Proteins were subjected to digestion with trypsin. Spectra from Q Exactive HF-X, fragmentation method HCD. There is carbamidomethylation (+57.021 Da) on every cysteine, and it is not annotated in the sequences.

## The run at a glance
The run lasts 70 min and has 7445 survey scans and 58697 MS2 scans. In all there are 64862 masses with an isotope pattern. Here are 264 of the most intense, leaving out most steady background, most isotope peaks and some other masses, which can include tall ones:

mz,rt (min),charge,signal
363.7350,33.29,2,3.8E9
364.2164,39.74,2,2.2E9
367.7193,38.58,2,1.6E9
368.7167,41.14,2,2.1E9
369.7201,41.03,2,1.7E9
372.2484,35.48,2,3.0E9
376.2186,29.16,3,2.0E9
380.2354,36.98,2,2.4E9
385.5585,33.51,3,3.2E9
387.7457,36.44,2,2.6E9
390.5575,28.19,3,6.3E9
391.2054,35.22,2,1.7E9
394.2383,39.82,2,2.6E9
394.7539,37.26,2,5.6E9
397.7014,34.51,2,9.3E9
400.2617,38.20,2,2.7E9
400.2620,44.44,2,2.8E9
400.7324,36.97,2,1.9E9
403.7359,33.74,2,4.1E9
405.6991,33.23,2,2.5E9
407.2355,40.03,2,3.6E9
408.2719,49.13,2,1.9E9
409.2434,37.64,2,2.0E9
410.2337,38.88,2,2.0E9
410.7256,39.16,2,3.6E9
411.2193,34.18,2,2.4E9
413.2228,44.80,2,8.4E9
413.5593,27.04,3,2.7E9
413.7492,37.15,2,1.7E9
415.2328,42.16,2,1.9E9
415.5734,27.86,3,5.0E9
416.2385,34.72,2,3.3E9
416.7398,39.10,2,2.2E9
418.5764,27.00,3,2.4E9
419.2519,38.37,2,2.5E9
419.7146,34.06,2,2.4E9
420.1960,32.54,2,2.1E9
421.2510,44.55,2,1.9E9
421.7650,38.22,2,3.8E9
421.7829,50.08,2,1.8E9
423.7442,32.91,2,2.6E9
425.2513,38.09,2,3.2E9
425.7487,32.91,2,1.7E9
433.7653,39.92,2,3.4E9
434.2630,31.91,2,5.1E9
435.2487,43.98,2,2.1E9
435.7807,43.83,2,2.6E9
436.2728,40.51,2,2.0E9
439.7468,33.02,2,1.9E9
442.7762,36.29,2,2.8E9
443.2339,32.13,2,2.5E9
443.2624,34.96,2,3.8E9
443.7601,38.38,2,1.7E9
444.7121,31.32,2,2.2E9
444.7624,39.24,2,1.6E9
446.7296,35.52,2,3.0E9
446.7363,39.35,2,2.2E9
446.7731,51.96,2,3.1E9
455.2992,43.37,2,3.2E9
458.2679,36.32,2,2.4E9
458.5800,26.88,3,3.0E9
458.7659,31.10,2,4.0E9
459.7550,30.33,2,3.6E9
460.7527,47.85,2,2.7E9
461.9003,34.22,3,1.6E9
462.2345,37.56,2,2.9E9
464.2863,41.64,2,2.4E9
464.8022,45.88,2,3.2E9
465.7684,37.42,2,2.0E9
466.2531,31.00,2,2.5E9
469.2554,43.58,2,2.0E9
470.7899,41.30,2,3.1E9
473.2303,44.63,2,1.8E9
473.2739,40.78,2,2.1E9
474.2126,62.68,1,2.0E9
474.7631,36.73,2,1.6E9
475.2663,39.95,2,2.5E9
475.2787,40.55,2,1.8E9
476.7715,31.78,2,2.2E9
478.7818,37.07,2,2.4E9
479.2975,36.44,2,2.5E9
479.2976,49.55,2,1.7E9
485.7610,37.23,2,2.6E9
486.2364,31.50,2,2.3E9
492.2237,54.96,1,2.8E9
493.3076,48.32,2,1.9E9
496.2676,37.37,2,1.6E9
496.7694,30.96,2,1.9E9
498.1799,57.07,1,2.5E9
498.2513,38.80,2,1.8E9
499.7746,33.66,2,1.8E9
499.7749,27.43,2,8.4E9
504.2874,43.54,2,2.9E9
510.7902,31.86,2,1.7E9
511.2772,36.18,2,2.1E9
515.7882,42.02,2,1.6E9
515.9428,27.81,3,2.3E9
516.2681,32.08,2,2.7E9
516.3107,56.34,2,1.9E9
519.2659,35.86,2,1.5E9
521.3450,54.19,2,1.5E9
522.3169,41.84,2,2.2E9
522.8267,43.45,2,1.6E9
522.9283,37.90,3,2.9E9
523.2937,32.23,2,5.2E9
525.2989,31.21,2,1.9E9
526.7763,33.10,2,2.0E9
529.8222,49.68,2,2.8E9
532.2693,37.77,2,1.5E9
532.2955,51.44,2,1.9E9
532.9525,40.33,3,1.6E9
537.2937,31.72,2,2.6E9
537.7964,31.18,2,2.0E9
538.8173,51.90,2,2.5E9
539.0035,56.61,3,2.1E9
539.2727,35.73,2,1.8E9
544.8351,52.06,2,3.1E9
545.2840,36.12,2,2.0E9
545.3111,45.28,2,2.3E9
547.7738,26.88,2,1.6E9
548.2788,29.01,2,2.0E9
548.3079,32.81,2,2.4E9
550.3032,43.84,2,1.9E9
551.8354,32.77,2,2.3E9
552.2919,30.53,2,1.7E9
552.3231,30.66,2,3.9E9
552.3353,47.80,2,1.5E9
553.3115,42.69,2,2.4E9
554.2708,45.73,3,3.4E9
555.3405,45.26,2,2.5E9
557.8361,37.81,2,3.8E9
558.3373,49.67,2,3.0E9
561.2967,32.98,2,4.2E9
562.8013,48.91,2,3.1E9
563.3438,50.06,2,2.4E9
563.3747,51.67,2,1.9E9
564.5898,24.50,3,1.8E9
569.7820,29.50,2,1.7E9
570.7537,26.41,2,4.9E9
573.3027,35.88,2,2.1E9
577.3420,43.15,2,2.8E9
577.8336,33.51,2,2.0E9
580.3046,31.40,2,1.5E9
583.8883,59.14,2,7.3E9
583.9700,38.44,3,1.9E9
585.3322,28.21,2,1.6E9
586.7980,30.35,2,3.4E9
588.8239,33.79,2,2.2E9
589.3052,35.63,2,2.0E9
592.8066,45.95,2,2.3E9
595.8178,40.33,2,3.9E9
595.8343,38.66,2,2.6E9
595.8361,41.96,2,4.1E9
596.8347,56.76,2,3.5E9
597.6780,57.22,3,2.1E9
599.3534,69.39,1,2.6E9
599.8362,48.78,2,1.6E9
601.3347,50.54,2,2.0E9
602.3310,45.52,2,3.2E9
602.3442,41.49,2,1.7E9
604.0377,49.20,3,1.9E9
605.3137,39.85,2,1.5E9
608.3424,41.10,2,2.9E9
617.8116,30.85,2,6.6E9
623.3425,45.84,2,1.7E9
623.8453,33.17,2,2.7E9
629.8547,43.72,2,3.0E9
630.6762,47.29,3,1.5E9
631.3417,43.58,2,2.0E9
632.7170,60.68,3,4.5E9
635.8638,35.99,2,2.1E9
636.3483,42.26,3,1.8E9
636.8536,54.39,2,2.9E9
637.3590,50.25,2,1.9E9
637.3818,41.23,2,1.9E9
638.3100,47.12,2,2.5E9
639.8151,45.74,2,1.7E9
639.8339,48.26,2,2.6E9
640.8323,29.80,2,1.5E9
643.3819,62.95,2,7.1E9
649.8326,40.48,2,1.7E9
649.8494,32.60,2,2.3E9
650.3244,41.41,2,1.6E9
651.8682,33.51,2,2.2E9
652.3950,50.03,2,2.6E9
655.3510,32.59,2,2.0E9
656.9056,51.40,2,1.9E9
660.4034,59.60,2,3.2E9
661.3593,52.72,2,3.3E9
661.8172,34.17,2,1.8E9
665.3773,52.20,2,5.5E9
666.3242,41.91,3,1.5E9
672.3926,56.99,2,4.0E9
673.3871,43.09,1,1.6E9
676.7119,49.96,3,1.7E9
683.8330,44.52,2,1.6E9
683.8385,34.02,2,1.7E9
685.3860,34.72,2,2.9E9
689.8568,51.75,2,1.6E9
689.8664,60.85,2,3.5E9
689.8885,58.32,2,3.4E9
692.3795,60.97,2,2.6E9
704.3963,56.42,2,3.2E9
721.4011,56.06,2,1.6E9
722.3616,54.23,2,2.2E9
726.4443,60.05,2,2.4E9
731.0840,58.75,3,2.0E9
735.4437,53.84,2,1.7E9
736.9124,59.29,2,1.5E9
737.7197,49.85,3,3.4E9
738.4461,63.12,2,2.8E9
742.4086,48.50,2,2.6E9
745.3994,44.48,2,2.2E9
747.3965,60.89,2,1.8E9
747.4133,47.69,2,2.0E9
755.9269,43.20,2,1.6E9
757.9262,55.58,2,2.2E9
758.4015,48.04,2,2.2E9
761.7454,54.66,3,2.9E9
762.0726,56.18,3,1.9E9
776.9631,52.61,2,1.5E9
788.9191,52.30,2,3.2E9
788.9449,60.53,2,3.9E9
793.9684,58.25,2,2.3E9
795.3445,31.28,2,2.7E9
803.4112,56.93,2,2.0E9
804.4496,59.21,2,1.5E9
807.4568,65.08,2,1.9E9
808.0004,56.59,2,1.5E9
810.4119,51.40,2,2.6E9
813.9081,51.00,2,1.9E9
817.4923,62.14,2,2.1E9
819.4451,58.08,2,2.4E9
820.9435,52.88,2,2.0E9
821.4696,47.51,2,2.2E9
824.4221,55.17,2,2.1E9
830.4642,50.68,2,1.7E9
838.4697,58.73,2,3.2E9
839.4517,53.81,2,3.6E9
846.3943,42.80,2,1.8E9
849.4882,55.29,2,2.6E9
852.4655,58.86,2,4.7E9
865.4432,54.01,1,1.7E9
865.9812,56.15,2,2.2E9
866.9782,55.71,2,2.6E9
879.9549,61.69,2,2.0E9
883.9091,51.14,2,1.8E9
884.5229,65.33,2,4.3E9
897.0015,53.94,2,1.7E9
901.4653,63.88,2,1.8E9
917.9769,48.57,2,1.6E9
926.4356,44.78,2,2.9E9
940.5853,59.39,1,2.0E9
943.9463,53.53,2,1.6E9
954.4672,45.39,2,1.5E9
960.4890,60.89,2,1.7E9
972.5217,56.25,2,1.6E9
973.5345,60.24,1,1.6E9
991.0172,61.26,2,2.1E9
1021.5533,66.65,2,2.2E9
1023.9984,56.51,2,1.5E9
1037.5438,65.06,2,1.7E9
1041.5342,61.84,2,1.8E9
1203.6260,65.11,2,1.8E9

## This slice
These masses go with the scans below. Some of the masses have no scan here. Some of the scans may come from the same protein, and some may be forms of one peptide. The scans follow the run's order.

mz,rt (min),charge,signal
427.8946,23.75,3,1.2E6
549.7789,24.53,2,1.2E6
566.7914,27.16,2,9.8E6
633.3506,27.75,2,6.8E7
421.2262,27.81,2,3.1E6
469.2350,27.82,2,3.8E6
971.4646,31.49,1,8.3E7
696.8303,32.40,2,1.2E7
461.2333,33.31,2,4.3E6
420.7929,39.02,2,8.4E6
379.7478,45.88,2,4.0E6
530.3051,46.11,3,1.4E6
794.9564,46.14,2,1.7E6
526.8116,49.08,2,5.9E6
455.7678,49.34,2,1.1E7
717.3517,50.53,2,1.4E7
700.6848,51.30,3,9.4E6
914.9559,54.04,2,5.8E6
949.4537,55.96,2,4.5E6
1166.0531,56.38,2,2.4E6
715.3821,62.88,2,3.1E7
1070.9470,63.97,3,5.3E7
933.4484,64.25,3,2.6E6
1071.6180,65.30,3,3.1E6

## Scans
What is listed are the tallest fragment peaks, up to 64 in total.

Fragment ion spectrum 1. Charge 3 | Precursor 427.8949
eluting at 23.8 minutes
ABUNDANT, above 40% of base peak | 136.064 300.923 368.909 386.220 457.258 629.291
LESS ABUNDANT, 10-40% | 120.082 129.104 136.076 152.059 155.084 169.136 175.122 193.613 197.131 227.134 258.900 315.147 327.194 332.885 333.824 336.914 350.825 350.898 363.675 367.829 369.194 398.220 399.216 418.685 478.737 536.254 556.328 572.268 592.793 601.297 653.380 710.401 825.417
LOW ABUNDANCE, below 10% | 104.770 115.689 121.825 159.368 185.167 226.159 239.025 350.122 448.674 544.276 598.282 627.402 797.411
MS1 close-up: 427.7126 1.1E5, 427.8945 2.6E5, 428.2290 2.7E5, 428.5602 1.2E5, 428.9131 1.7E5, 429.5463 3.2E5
Proposed peptide: no confident match

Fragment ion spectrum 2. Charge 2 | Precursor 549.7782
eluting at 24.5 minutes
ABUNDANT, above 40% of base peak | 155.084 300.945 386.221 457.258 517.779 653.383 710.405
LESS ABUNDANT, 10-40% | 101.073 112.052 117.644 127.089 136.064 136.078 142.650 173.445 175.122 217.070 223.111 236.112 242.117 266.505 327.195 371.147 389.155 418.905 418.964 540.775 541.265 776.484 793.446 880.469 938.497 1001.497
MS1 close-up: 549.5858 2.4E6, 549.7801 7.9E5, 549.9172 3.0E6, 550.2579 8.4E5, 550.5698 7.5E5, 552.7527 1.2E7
Proposed peptide: PGSM(+15.99)GPVAPNR, 99%
From: Large ribosomal subunit protein uL3 (rplC, A0A1D2JVA2)
What each peak is: a2 (127.089); b2 (155.084); y1 (175.122); b3 (242.117); y6²⁺ (327.195); b4-H2O (371.147); y3 (386.221); b4 (389.155); y4 (457.258); precursor-CH4SO²⁺ (517.779); precursor-H2O²⁺ (540.775); precursor-NH3²⁺ (541.265); y6 (653.383); y7 (710.405); y8-CH4SO (793.446); y10 (1001.497)

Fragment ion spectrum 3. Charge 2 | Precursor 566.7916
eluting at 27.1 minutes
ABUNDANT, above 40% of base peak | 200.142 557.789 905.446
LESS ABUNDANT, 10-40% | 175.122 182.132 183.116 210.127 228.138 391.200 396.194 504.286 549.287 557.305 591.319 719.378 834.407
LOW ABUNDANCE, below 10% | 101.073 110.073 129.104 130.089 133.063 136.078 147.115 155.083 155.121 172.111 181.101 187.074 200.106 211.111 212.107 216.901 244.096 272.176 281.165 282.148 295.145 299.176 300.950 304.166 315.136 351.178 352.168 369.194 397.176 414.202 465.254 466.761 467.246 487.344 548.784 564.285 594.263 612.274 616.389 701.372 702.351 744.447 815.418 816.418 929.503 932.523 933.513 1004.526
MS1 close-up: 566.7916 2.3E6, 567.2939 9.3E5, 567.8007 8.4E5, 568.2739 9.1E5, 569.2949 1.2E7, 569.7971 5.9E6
Proposed peptide: QVADQSISER, 99%
From: Glutamine ABC transporter (Glutamine-binding lipoprotein) (glnH, A0A2X0S2C1)
What each peak is: a1 (101.073); y1 (175.122); int AD (187.074); a2 (200.142); b2-H2O (210.127); b2-NH3 (211.111); b2 (228.138); int DQ (244.096); b3-H2O (281.165); b3-NH3 (282.148); b3 (299.176); y2 (304.166); int ADQ (315.136); y3 (391.200); b4-H2O (396.194); b4-NH3 (397.176); b4 (414.202); y4 (504.286); precursor-H2O²⁺ (557.789); y5 (591.319); b6-NH3 (612.274); y6-H2O (701.372); y6-NH3 (702.351); y6 (719.378); y7 (834.407); y8 (905.446); y9 (1004.526)

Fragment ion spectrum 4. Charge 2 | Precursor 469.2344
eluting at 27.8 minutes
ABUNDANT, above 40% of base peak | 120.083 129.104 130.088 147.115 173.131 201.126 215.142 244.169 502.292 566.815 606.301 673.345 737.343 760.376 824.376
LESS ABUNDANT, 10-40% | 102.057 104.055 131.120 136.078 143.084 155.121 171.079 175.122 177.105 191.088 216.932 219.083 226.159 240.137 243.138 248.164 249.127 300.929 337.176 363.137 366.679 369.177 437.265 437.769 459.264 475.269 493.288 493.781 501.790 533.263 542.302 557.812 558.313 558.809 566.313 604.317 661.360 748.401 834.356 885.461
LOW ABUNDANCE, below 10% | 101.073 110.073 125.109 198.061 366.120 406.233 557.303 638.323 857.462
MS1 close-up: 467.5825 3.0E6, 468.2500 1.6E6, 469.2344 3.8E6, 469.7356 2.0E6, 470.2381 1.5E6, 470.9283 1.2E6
Proposed peptide: LSMM(+15.99)SQPK, 98%
From: Membrane protein insertase YidC (oxaAA, A0A2X0SB37)
What each peak is: Q immonium (101.073); M immonium (104.055); y1-H2O (129.104); y1-NH3 (130.088); y1 (147.115); a2 (173.131); b2 (201.126); y2-H2O (226.159); y2 (244.169); y6-CH4SO²⁺ (337.176); int M(+15.99)SQ (363.137); int SMM(+15.99) (366.120); y6²⁺ (369.177); y4 (459.264); y5-CH4SO (542.302); y5 (606.301); y6-CH4SO (673.345); y6 (737.343); y7-CH4SO (760.376); y7 (824.376)

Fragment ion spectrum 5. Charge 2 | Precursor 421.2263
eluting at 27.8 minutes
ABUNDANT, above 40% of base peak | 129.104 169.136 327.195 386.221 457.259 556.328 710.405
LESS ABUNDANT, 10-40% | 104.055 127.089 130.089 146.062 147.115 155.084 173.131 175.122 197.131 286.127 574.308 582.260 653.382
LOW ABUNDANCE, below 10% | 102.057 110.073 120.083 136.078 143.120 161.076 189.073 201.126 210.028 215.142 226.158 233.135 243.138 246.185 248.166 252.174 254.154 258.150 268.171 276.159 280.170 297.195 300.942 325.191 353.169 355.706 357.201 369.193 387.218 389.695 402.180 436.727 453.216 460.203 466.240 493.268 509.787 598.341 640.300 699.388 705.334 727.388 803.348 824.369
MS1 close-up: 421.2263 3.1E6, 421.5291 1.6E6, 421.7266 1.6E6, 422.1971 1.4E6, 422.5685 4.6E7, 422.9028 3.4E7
Relative to scan 2, this peptide measures about 257.10 Da lighter. Recurring here: that scan's y1, y3, y4, y6, y6²⁺ and y7.
Proposed peptide: MGPVAPNR, 99%
From: Large ribosomal subunit protein uL3 (rplC, A0A1D2JVA2)
What each peak is: M immonium (104.055); int GP-CO (127.089); int GP (155.084); a2 (161.076); int PV-CO (169.136); y1 (175.122); b2 (189.073); int PV (197.131); int GPV (254.154); int PVA (268.171); b3 (286.127); int GPVA (325.191); y6²⁺ (327.195); y7²⁺ (355.706); y3-NH3 (369.193); y3 (386.221); y4 (457.259); y5 (556.328); y6 (653.382); y7 (710.405)

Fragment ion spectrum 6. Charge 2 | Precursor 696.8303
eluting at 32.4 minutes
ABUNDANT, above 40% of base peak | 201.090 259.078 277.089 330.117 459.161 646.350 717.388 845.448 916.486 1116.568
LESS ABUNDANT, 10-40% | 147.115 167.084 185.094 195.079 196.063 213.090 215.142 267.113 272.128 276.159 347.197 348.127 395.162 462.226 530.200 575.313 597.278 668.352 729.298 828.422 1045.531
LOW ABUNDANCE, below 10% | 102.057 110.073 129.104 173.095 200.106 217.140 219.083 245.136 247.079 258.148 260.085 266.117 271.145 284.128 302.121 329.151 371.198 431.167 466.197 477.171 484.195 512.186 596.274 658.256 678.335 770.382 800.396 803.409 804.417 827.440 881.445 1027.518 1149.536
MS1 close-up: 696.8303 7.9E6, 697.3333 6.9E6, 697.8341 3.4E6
Proposed peptide: EM(+15.99)AEAQAALDAEK, 99%
From: Membrane protein insertase YidC (oxaAA, A0A2X0SB37)
What each peak is: a1 (102.057); y1-H2O (129.104); y1 (147.115); int AE-CO (173.095); int AQ (200.106); int AE (201.090); b2-CH4SO (213.090); int M(+15.99)A (219.083); y2-H2O (258.148); b2-H2O (259.078); int AQA (271.145); int AEA (272.128); y2 (276.159); b2 (277.089); b3-CH4SO (284.128); int EAQ (329.151); b3-H2O (330.117); y3 (347.197); b3 (348.127); int AALD (371.198); b4-H2O (459.161); y4 (462.226); b4 (477.171); b5-H2O (530.200); y5 (575.313); y6 (646.350); b6-H2O (658.256); y7 (717.388); b7-H2O (729.298); y8-H2O (827.440); y8-NH3 (828.422); y8 (845.448); y9 (916.486); y10-H2O (1027.518); y10 (1045.531); y11 (1116.568)

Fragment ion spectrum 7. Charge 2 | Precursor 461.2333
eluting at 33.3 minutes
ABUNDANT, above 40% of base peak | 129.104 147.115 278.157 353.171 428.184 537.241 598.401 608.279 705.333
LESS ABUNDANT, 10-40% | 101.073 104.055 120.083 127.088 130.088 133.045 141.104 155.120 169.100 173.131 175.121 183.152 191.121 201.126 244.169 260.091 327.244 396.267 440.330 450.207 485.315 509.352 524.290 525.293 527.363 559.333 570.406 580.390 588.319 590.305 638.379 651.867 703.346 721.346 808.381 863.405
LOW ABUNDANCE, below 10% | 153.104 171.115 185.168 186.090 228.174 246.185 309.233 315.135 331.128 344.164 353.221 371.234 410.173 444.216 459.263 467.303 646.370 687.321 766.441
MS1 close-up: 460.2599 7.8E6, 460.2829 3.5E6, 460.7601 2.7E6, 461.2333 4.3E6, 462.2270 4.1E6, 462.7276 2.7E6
Compared with scan 4, this peptide measures about 16.00 Da lighter. Shared peaks include that scan's b2, y1, y2 and y4. Shifted by that mass: scan 4's y5 to 590.305, y6 to 721.346, y7 to 808.381.
Proposed peptide: LSMMSQPK, 90%
From: Membrane protein insertase YidC (oxaAA, A0A2X0SB37)
What each peak is: Q immonium (101.073); M immonium (104.055); y1-H2O (129.104); y1-NH3 (130.088); y1 (147.115); a2 (173.131); b2 (201.126); y2 (244.169); y4 (459.263); y5 (590.305); y6 (721.346); y7 (808.381)

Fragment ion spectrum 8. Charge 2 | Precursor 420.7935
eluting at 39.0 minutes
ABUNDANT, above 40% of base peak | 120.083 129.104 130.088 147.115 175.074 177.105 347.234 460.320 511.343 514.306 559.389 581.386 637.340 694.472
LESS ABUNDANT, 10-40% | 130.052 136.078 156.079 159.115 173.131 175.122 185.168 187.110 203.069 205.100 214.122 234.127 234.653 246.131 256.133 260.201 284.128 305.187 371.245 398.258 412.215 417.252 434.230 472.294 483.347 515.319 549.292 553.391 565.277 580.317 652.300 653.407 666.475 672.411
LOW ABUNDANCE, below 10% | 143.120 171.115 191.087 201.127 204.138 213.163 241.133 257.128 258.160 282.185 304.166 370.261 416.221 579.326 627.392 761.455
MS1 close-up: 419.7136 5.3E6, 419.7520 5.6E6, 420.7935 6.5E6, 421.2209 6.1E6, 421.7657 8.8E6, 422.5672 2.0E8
Proposed peptide: TRIPLLK, 99%
From: Glutamine ABC transporter (Glutamine-binding lipoprotein) (glnH, A0A2X0S2C1)
What each peak is: y1-H2O (129.104); y1-NH3 (130.088); y1 (147.115); b4²⁺ (234.653); b2-NH3 (241.133); b2 (258.160); y2 (260.201); b3 (371.245); a5 (553.391); b5 (581.386); a6 (666.475); b6 (694.472)

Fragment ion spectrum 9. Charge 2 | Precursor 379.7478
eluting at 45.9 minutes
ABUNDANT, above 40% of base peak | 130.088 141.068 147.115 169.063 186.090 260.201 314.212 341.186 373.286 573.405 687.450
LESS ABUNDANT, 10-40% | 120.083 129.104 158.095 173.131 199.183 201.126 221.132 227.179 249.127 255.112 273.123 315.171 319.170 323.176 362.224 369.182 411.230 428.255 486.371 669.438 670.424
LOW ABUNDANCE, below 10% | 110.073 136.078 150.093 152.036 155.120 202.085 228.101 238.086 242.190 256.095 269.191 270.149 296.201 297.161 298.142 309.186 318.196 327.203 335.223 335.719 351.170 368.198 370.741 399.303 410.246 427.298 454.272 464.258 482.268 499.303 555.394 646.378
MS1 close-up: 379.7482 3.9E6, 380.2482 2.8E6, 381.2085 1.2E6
Proposed peptide: GQSLLIK, 40%; else GQLSLIK, 5%
These differ by one swap of neighbours.
What each peak is for the first candidate: y1-H2O (129.104); y1-NH3 (130.088); y1 (147.115); a2 (158.095); b2-NH3 (169.063); int SL-CO (173.131); b2 (186.090); int LL-CO (199.183); int SL (201.126); int LL (227.179); y2-H2O (242.190); b3-H2O (255.112); b3-NH3 (256.095); y2 (260.201); b3 (273.123); int SLL-H2O (296.201); int SLL (314.212); b4-H2O (368.198); b4-NH3 (369.182); precursor-H2O²⁺ (370.741); y3 (373.286); int SLLI (427.298); b5-NH3 (482.268); y4 (486.371); y5-H2O (555.394); y5 (573.405)

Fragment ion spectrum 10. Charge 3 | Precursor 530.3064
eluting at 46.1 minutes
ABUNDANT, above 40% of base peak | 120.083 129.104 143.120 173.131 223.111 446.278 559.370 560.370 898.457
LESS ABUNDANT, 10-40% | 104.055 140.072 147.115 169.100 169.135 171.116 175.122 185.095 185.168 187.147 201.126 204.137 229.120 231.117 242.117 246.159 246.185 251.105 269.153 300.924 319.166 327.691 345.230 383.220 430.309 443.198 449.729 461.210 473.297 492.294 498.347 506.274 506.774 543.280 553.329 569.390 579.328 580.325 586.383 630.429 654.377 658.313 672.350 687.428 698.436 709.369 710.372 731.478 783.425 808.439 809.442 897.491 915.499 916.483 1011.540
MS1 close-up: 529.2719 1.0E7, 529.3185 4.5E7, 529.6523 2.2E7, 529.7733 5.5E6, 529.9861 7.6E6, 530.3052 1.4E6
Proposed peptide: SIKDLDADTTVLAVK, 99%
From: Glutamine ABC transporter (Glutamine-binding lipoprotein) (glnH, A0A2X0S2C1)
What each peak is: y1-H2O (129.104); y1 (147.115); a2 (173.131); b2 (201.126); y2 (246.185); y4 (430.309); y6 (630.429); y7 (731.478)

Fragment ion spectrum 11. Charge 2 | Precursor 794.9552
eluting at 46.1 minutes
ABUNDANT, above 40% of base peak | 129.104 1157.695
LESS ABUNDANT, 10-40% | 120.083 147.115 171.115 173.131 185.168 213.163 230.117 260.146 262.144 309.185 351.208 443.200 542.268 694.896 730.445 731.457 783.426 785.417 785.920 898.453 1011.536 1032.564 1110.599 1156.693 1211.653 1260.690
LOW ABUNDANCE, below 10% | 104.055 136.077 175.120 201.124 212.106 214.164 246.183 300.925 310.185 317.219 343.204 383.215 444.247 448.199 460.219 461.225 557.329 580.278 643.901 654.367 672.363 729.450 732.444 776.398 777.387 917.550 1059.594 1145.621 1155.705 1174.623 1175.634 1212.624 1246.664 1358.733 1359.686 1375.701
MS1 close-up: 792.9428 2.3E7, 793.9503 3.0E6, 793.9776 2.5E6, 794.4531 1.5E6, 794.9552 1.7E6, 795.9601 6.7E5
Same neutral mass as scan 10, at another charge and at about the same time. Recurring here: that scan's b2, y1 and y2.
Proposed peptide: SIKDLDADTTVLAVK, 99%
From: Glutamine ABC transporter (Glutamine-binding lipoprotein) (glnH, A0A2X0S2C1)
What each peak is: y1-H2O (129.104); y1 (147.115); a2 (173.131); b2 (201.124); y2 (246.183); y3 (317.219); b4 (444.247); b5 (557.329); b6 (672.363); y13²⁺ (694.896); y7 (731.457); y9 (917.550); y10 (1032.564); y11 (1145.621); y12 (1260.690)

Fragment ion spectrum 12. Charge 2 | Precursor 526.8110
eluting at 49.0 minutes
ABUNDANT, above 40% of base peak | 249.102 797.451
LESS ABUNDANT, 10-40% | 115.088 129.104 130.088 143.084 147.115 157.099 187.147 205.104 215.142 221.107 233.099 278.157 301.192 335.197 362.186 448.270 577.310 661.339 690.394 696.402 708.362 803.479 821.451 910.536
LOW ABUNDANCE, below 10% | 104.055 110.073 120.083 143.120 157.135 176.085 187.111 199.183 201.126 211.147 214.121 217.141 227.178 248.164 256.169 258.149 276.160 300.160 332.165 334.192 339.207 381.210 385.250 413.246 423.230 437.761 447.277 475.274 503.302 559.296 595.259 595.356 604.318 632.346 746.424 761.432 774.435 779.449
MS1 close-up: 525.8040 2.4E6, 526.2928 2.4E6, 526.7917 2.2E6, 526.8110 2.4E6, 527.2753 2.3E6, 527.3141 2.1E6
Proposed peptide: AAITTFLSTK, 99%
From: Membrane protein insertase YidC (oxaAA, A0A2X0SB37)
What each peak is: a2 (115.088); F immonium (120.083); y1-H2O (129.104); y1-NH3 (130.088); b2 (143.084); y1 (147.115); y2 (248.164); b3 (256.169); y3 (335.197); b4-H2O (339.207); y5 (595.356); y6 (696.402); y7 (797.451); y8 (910.536)

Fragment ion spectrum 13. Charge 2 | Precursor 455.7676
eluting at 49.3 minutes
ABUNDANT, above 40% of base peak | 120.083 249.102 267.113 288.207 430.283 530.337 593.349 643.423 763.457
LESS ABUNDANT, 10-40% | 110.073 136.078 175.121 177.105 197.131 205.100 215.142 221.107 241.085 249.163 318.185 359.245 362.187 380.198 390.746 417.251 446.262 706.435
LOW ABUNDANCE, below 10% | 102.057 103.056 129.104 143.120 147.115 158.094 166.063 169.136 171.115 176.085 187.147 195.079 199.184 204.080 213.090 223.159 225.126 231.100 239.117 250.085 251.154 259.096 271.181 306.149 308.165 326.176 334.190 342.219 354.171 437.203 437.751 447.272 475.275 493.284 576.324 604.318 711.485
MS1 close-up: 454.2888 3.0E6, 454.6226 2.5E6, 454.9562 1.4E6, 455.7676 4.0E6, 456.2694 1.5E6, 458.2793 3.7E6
Proposed peptide: FGLYAAIR, 99%
From: Membrane protein insertase YidC (oxaAA, A0A2X0SB37)
What each peak is: F immonium (120.083); Y immonium (136.078); int GL-CO (143.120); y1-NH3 (158.094); int GL (171.115); y1 (175.121); a2 (177.105); b2 (205.100); y2-NH3 (271.181); y2 (288.207); int YAA (306.149); b3 (318.185); y3-NH3 (342.219); y3 (359.245); y4 (430.283); y5-NH3 (576.324); y5 (593.349); y6 (706.435); y7 (763.457)

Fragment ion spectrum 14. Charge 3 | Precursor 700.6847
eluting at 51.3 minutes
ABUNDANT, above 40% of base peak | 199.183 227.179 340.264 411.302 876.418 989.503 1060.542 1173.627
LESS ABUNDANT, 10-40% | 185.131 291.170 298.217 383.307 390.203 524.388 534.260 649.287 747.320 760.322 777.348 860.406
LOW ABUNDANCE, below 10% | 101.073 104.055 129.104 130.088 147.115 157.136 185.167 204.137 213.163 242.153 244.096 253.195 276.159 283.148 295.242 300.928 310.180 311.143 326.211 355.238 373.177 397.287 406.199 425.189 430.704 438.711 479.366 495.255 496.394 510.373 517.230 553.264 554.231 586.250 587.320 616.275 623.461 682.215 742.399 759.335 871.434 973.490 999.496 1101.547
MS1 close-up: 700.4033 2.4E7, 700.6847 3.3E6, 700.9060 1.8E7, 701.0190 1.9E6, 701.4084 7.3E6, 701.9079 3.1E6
Proposed peptide: DRDTQMLLQQETM(+15.99)ALYK, 90%
From: Membrane protein insertase YidC (oxaAA, A0A2X0SB37)
What each peak is: Q immonium (101.073); M immonium (104.055); y1-H2O (129.104); y1-NH3 (130.088); y1 (147.115); y2 (310.180); b7²⁺ (430.704); b5 (616.275); y6 (742.399); b6 (747.320); b7 (860.406); y7 (871.434); b8 (973.490); y8 (999.496); b9 (1101.547)
Likely interfering peptide: LILAIVQDQDSGK, 2+, precursor 700.40. Ions: y2 (204.137); b2 (227.179); y3 (291.170); b3 (340.264); y4 (406.199); b4 (411.302); b5 (524.388); y5 (534.260); b6 (623.461); y6 (649.287); y7 (777.348); y8 (876.418); y9 (989.503); y10 (1060.542); y11 (1173.627)

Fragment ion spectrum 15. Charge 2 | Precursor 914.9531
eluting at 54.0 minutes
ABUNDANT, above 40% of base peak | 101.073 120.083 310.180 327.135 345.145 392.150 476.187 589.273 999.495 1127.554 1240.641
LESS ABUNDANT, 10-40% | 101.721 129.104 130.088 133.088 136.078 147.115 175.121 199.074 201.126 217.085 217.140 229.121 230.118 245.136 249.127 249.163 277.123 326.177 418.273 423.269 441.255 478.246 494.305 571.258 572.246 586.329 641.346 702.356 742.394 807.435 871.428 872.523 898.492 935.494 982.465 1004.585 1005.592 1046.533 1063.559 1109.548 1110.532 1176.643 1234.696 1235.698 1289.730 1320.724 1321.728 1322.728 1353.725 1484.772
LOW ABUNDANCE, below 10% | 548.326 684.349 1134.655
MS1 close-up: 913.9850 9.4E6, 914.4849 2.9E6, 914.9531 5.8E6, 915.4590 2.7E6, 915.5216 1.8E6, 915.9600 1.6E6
Against scan 14, this peptide measures about 271.14 Da lighter. The peaks in common include scan 14's y1, y2, y6, y7 and y8. Moved by the same mass: scan 14's b6 to 476.187 (b4 here), b7 to 589.273 (b5 here), b8 to 702.356 (b6 here).
Proposed peptide: DTQMLLQQETM(+15.99)ALYK, 90%
From: Membrane protein insertase YidC (oxaAA, A0A2X0SB37)
What each peak is: Q immonium (101.073); y1-H2O (129.104); y1-NH3 (130.088); Y immonium (136.078); y1 (147.115); b2-H2O (199.074); b2 (217.085); int ML-CO (217.140); int TQ (230.118); int ML (245.136); y2 (310.180); b3-H2O (327.135); b3 (345.145); y3 (423.269); b4 (476.187); y4 (494.305); b5-H2O (571.258); b5-NH3 (572.246); b5 (589.273); y5 (641.346); b6-H2O (684.349); b6 (702.356); y6 (742.394); y7-CH4SO (807.435); y7 (871.428); y8-CH4SO (935.494); y8-NH3 (982.465); y8 (999.495); y9-CH4SO (1063.559); y9-H2O (1109.548); y9-NH3 (1110.532); y9 (1127.554); y10-CH4SO (1176.643); y10 (1240.641); y11-CH4SO (1289.730); y11 (1353.725); y12 (1484.772)

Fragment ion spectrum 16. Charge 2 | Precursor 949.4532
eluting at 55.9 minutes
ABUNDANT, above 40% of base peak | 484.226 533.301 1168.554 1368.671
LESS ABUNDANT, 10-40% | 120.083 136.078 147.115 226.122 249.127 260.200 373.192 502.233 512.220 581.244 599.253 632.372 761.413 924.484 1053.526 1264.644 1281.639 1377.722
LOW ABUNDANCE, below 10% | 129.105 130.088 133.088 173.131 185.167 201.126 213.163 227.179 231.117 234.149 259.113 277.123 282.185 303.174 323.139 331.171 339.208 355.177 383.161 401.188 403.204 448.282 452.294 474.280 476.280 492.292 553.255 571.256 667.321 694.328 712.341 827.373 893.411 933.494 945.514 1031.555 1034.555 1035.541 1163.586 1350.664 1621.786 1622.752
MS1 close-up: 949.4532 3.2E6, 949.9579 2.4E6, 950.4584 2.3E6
Proposed peptide: EFD(-18.01)GVSLDEYEVGSEIK, 85%
From: Large ribosomal subunit protein uL3 (rplC, A0A1D2JVA2)
What each peak is: F immonium (120.083); y1-H2O (129.105); y1-NH3 (130.088); Y immonium (136.078); y1 (147.115); int SL-CO (173.131); int SL (201.126); a2 (249.127); b2-H2O (259.113); y2 (260.200); b2 (277.123); int FD(-18.01)GV (401.188); y4 (476.280); b5-H2O (512.220); y5 (533.301); b6-H2O (599.253); y6 (632.372); b7-H2O (712.341); y7 (761.413); b8-H2O (827.373); y8 (924.484); y9 (1053.526); y10 (1168.554); y11 (1281.639); y12-H2O (1350.664); y12 (1368.671); y15 (1621.786)

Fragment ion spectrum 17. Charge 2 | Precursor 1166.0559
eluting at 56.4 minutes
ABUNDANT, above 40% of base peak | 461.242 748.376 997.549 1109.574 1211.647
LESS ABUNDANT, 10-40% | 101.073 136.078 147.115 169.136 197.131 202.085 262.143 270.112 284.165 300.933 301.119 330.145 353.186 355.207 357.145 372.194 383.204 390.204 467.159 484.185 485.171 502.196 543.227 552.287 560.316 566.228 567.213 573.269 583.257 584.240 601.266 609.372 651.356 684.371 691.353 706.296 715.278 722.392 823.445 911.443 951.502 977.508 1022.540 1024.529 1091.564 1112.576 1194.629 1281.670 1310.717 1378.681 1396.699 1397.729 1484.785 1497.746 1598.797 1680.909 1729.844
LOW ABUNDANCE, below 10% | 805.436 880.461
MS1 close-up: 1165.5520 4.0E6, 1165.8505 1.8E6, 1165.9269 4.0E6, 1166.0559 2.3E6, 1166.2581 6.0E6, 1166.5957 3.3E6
Proposed peptide: SNQGDVMTTDSGILYGMVAQDK isolated at M+1, 99%
From: Glutamine ABC transporter (Glutamine-binding lipoprotein) (glnH, A0A2X0S2C1)
What each peak is: Q immonium (101.073); Y immonium (136.078); y1 (147.115); b2 (202.085); y2 (262.143); int QGD (301.119); b3 (330.145); y3-H2O (372.194); y3 (390.204); y4 (461.242); b5-H2O (484.185); b5-NH3 (485.171); b5 (502.196); y5 (560.316); a6 (573.269); b6-H2O (583.257); b6-NH3 (584.240); b6 (601.266); y6 (691.353); b7-NH3 (715.278); y7 (748.376); y8 (911.443); y9 (1024.529); y11 (1194.629); y12 (1281.670); y13-H2O (1378.681); y13 (1396.699); y14 (1497.746); y15 (1598.797); y16 (1729.844)

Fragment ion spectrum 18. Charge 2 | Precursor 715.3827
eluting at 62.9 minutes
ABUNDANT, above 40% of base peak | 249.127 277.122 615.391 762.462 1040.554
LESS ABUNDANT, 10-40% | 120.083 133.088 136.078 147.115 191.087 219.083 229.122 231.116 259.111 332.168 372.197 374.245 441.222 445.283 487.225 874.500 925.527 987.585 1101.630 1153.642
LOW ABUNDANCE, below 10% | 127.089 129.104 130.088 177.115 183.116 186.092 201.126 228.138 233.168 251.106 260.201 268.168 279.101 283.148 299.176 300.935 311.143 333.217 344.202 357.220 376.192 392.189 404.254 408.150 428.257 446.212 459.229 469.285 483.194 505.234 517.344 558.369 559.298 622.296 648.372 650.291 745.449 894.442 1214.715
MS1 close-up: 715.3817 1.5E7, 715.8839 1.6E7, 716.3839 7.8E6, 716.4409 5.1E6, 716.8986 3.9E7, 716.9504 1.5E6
Proposed peptide: EFLDYFGLANLK, 99%
From: Segregation and condensation protein B (scpB, A0A1D2KAI4)
What each peak is: F immonium (120.083); y1-H2O (129.104); y1-NH3 (130.088); Y immonium (136.078); y1 (147.115); int LD-CO (201.126); int NL (228.138); int LD (229.122); a2 (249.127); int DY-CO (251.106); b2-H2O (259.111); y2 (260.201); b2 (277.122); int DY (279.101); int YF-CO (283.148); int LAN (299.176); int YF (311.143); y3-NH3 (357.220); b3-H2O (372.197); y3 (374.245); int FLD (376.192); int LDY (392.189); y4-NH3 (428.257); y4 (445.283); int DYFG (483.194); b4-H2O (487.225); b4 (505.234); y5 (558.369); y6 (615.391); b5-H2O (650.291); y7 (762.462); y8 (925.527); y9 (1040.554); y10 (1153.642)

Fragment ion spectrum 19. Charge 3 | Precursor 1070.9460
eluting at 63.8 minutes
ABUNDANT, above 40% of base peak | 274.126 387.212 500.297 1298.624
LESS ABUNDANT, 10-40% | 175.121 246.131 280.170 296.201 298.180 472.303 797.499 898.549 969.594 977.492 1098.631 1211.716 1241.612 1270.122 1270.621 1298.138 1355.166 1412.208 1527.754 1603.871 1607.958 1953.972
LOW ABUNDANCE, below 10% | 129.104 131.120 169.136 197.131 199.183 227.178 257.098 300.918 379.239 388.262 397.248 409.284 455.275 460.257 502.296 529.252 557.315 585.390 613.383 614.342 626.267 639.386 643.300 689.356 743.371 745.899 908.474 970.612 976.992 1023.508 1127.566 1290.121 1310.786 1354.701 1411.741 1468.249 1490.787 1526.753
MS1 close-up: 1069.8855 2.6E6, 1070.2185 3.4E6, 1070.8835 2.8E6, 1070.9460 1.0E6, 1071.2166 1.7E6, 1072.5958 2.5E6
Proposed peptide: KVGMTQIFTANGELIPVTVIEATPNVVLQK, 90%
From: Large ribosomal subunit protein uL3 (rplC, A0A1D2JVA2)
What each peak is: y1-H2O (129.104); y3 (388.262); b13²⁺ (689.356); b14²⁺ (745.899); y7 (797.499); y8 (898.549); y9 (969.594); y10 (1098.631); y11 (1211.716); y12 (1310.786); b14 (1490.787); b15 (1603.871); y15 (1607.958)

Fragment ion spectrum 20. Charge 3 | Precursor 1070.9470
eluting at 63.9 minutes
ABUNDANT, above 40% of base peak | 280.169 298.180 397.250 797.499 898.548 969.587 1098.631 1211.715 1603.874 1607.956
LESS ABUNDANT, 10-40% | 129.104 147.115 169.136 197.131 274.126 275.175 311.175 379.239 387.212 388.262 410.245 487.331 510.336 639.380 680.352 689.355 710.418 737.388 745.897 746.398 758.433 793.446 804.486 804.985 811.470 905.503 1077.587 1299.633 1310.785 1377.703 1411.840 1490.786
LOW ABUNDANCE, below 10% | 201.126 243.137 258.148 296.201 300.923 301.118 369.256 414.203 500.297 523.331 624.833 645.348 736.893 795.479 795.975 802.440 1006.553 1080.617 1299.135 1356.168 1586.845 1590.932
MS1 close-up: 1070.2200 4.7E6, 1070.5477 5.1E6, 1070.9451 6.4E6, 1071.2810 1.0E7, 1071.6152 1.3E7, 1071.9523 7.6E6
Same precursor as scan 19 and at about the same time. The peaks in common include that scan's y3, y7, y8, y9, y10, y11, y12 and y15.
Proposed peptide: KVGMTQIFTANGELIPVTVIEATPNVVLQK, 99%
From: Large ribosomal subunit protein uL3 (rplC, A0A1D2JVA2)
What each peak is: y1-H2O (129.104); y1 (147.115); int PV-CO (169.136); int PV (197.131); int VT (201.126); int EL (243.137); y2-NH3 (258.148); y2 (275.175); int PVT-H2O (280.169); int PVT (298.180); int NGE (301.118); int PNV (311.175); y3 (388.262); int PVTV (397.250); int PNVV (410.245); int NGEL (414.203); y4 (487.331); int PVTVI (510.336); int PNVVL (523.331); b12²⁺ (624.833); int PVTVIE (639.380); b6 (645.348); b13-H2O²⁺ (680.352); b13²⁺ (689.355); b14-H2O²⁺ (736.893); b14-NH3²⁺ (737.388); b14²⁺ (745.897); b14²⁺ M+1 (746.398); b7 (758.433); y15-H2O²⁺ (795.479); y15-NH3²⁺ (795.975); y7 (797.499); b15²⁺ (802.440); y15²⁺ (804.486); y15²⁺ M+1 (804.985); y8 (898.548); b8 (905.503); y9 (969.587); b9 (1006.553); b10 (1077.587); y10-H2O (1080.617); y10 (1098.631); y11 (1211.715); y12 (1310.785); b13 (1377.703); y13 (1411.840); b14 (1490.786); b15-NH3 (1586.845); y15-NH3 (1590.932); b15 (1603.874); y15 (1607.956)

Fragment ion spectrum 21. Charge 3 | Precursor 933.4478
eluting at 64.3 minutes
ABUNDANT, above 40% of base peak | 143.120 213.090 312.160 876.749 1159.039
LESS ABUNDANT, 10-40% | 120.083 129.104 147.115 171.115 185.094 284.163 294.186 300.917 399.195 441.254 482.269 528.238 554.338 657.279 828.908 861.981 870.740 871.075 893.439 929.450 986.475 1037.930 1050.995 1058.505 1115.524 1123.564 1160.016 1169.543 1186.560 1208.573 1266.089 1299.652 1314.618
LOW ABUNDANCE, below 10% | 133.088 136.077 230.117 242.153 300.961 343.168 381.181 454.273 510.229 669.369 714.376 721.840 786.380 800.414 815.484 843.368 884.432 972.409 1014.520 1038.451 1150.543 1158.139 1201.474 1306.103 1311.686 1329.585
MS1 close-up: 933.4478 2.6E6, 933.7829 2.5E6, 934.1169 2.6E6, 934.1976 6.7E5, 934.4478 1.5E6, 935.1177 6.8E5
Proposed peptide: GLPDVSEEWENDKIQEEMDLFFK, 99%
From: Segregation and condensation protein B (scpB, A0A1D2KAI4)
What each peak is: F immonium (120.083); y1-H2O (129.104); a2 (143.120); y1 (147.115); b2 (171.115); int PD-CO (185.094); int PD (213.090); int IQ (242.153); y2 (294.186); int PDV (312.160); int PDVS (399.195); y3 (441.254); a5 (454.273); b5 (482.269); int PDVSE (528.238); y4 (554.338); int PDVSEE (657.279); y5 (669.369); y11²⁺ (714.376); y6 (800.414); y13²⁺ (828.908); y21³⁺ (876.749); y14-H2O²⁺ (884.432); y14²⁺ (893.439); y7 (929.450); y15²⁺ (986.475); y16²⁺ (1050.995); y8 (1058.505); y17²⁺ (1115.524); y18²⁺ (1159.039); y9-NH3 (1169.543); y9 (1186.560); y19²⁺ (1208.573); y20²⁺ (1266.089); y10 (1299.652); y21-NH3²⁺ (1306.103); y21²⁺ (1314.618)

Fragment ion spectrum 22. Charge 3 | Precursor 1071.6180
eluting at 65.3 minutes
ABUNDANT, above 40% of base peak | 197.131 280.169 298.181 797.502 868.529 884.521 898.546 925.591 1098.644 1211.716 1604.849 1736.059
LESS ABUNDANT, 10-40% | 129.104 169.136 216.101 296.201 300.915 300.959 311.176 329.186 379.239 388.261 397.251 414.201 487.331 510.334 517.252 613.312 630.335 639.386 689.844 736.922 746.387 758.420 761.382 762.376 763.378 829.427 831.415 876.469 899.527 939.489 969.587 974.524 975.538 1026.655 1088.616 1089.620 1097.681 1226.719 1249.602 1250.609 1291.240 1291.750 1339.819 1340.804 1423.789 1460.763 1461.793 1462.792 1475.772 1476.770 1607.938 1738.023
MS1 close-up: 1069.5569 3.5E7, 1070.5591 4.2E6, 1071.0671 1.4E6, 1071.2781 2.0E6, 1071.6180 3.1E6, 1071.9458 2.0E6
Proposed peptide: VGMTQIFTANGELIPVTVIEATPNVVLQKK isolated at M+2, 90%
From: Large ribosomal subunit protein uL3 (rplC, A0A1D2JVA2)
What each peak is: a2 (129.104); int PVT-H2O (280.169); int PVT (298.181); int PNV (311.176); int PVTV (397.251); int NGEL (414.201); int PVTVI (510.334); b5 (517.252); b6-NH3 (613.312); b6 (630.335); y16²⁺ (868.529); y8 (925.591); y9 (1026.655); y10 (1097.681); y11 (1226.719); b12 (1249.602); b12 M+1 (1250.609); y24²⁺ (1291.240); y24²⁺ M+1 (1291.750); y12 (1339.819); b14 (1475.772); b14 M+1 (1476.770); y16 (1736.059)

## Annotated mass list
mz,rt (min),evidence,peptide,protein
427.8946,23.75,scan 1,not assigned,-
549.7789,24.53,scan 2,PGSM(+15.99)GPVAPNR,rplC
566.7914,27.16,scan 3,QVADQSISER,glnH
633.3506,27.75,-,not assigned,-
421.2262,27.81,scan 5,MGPVAPNR,rplC
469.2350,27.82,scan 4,LSMM(+15.99)SQPK,oxaAA
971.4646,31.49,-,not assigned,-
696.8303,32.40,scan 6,EM(+15.99)AEAQAALDAEK,oxaAA
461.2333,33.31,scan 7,LSMMSQPK,oxaAA
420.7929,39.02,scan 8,TRIPLLK,glnH
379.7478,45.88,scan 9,GQSLLIK (only a guess),-
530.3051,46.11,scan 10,SIKDLDADTTVLAVK,glnH
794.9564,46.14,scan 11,SIKDLDADTTVLAVK,glnH
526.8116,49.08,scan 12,AAITTFLSTK,oxaAA
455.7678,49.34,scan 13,FGLYAAIR,oxaAA
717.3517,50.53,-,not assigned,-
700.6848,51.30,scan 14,DRDTQMLLQQETM(+15.99)ALYK,oxaAA
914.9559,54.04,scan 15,DTQMLLQQETM(+15.99)ALYK,oxaAA
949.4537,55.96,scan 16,EFD(-18.01)GVSLDEYEVGSEIK,rplC
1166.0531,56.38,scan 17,SNQGDVMTTDSGILYGMVAQDK isolated at M+1,glnH
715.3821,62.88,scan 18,EFLDYFGLANLK,scpB
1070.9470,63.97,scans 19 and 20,KVGMTQIFTANGELIPVTVIEATPNVVLQK,rplC
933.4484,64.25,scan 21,GLPDVSEEWENDKIQEEMDLFFK,scpB
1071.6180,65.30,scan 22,VGMTQIFTANGELIPVTVIEATPNVVLQKK isolated at M+2,rplC

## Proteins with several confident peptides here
- Scans 2, 5, 16, 19, 20 and 22: 5 peptides of Large ribosomal subunit protein uL3 (rplC, A0A1D2JVA2). These scans cover residues 9-39, 82-98 and 143-153 of its 208 residues.
- Scans 3, 8, 10, 11 and 17: 4 peptides of Glutamine ABC transporter (Glutamine-binding lipoprotein) (glnH, A0A2X0S2C1). These scans cover residues 22-31, 90-96, 140-154 and 186-207 of its 261 residues.
- Scans 4, 6, 7, 12, 13, 14 and 15: 6 peptides of Membrane protein insertase YidC (oxaAA, A0A2X0SB37). These scans cover residues 112-128, 149-156, 184-201 and 259-271 of its 295 residues.
- Scans 18 and 21: 2 peptides of Segregation and condensation protein B (scpB, A0A1D2KAI4). These scans cover residues 153-187 of its 208 residues.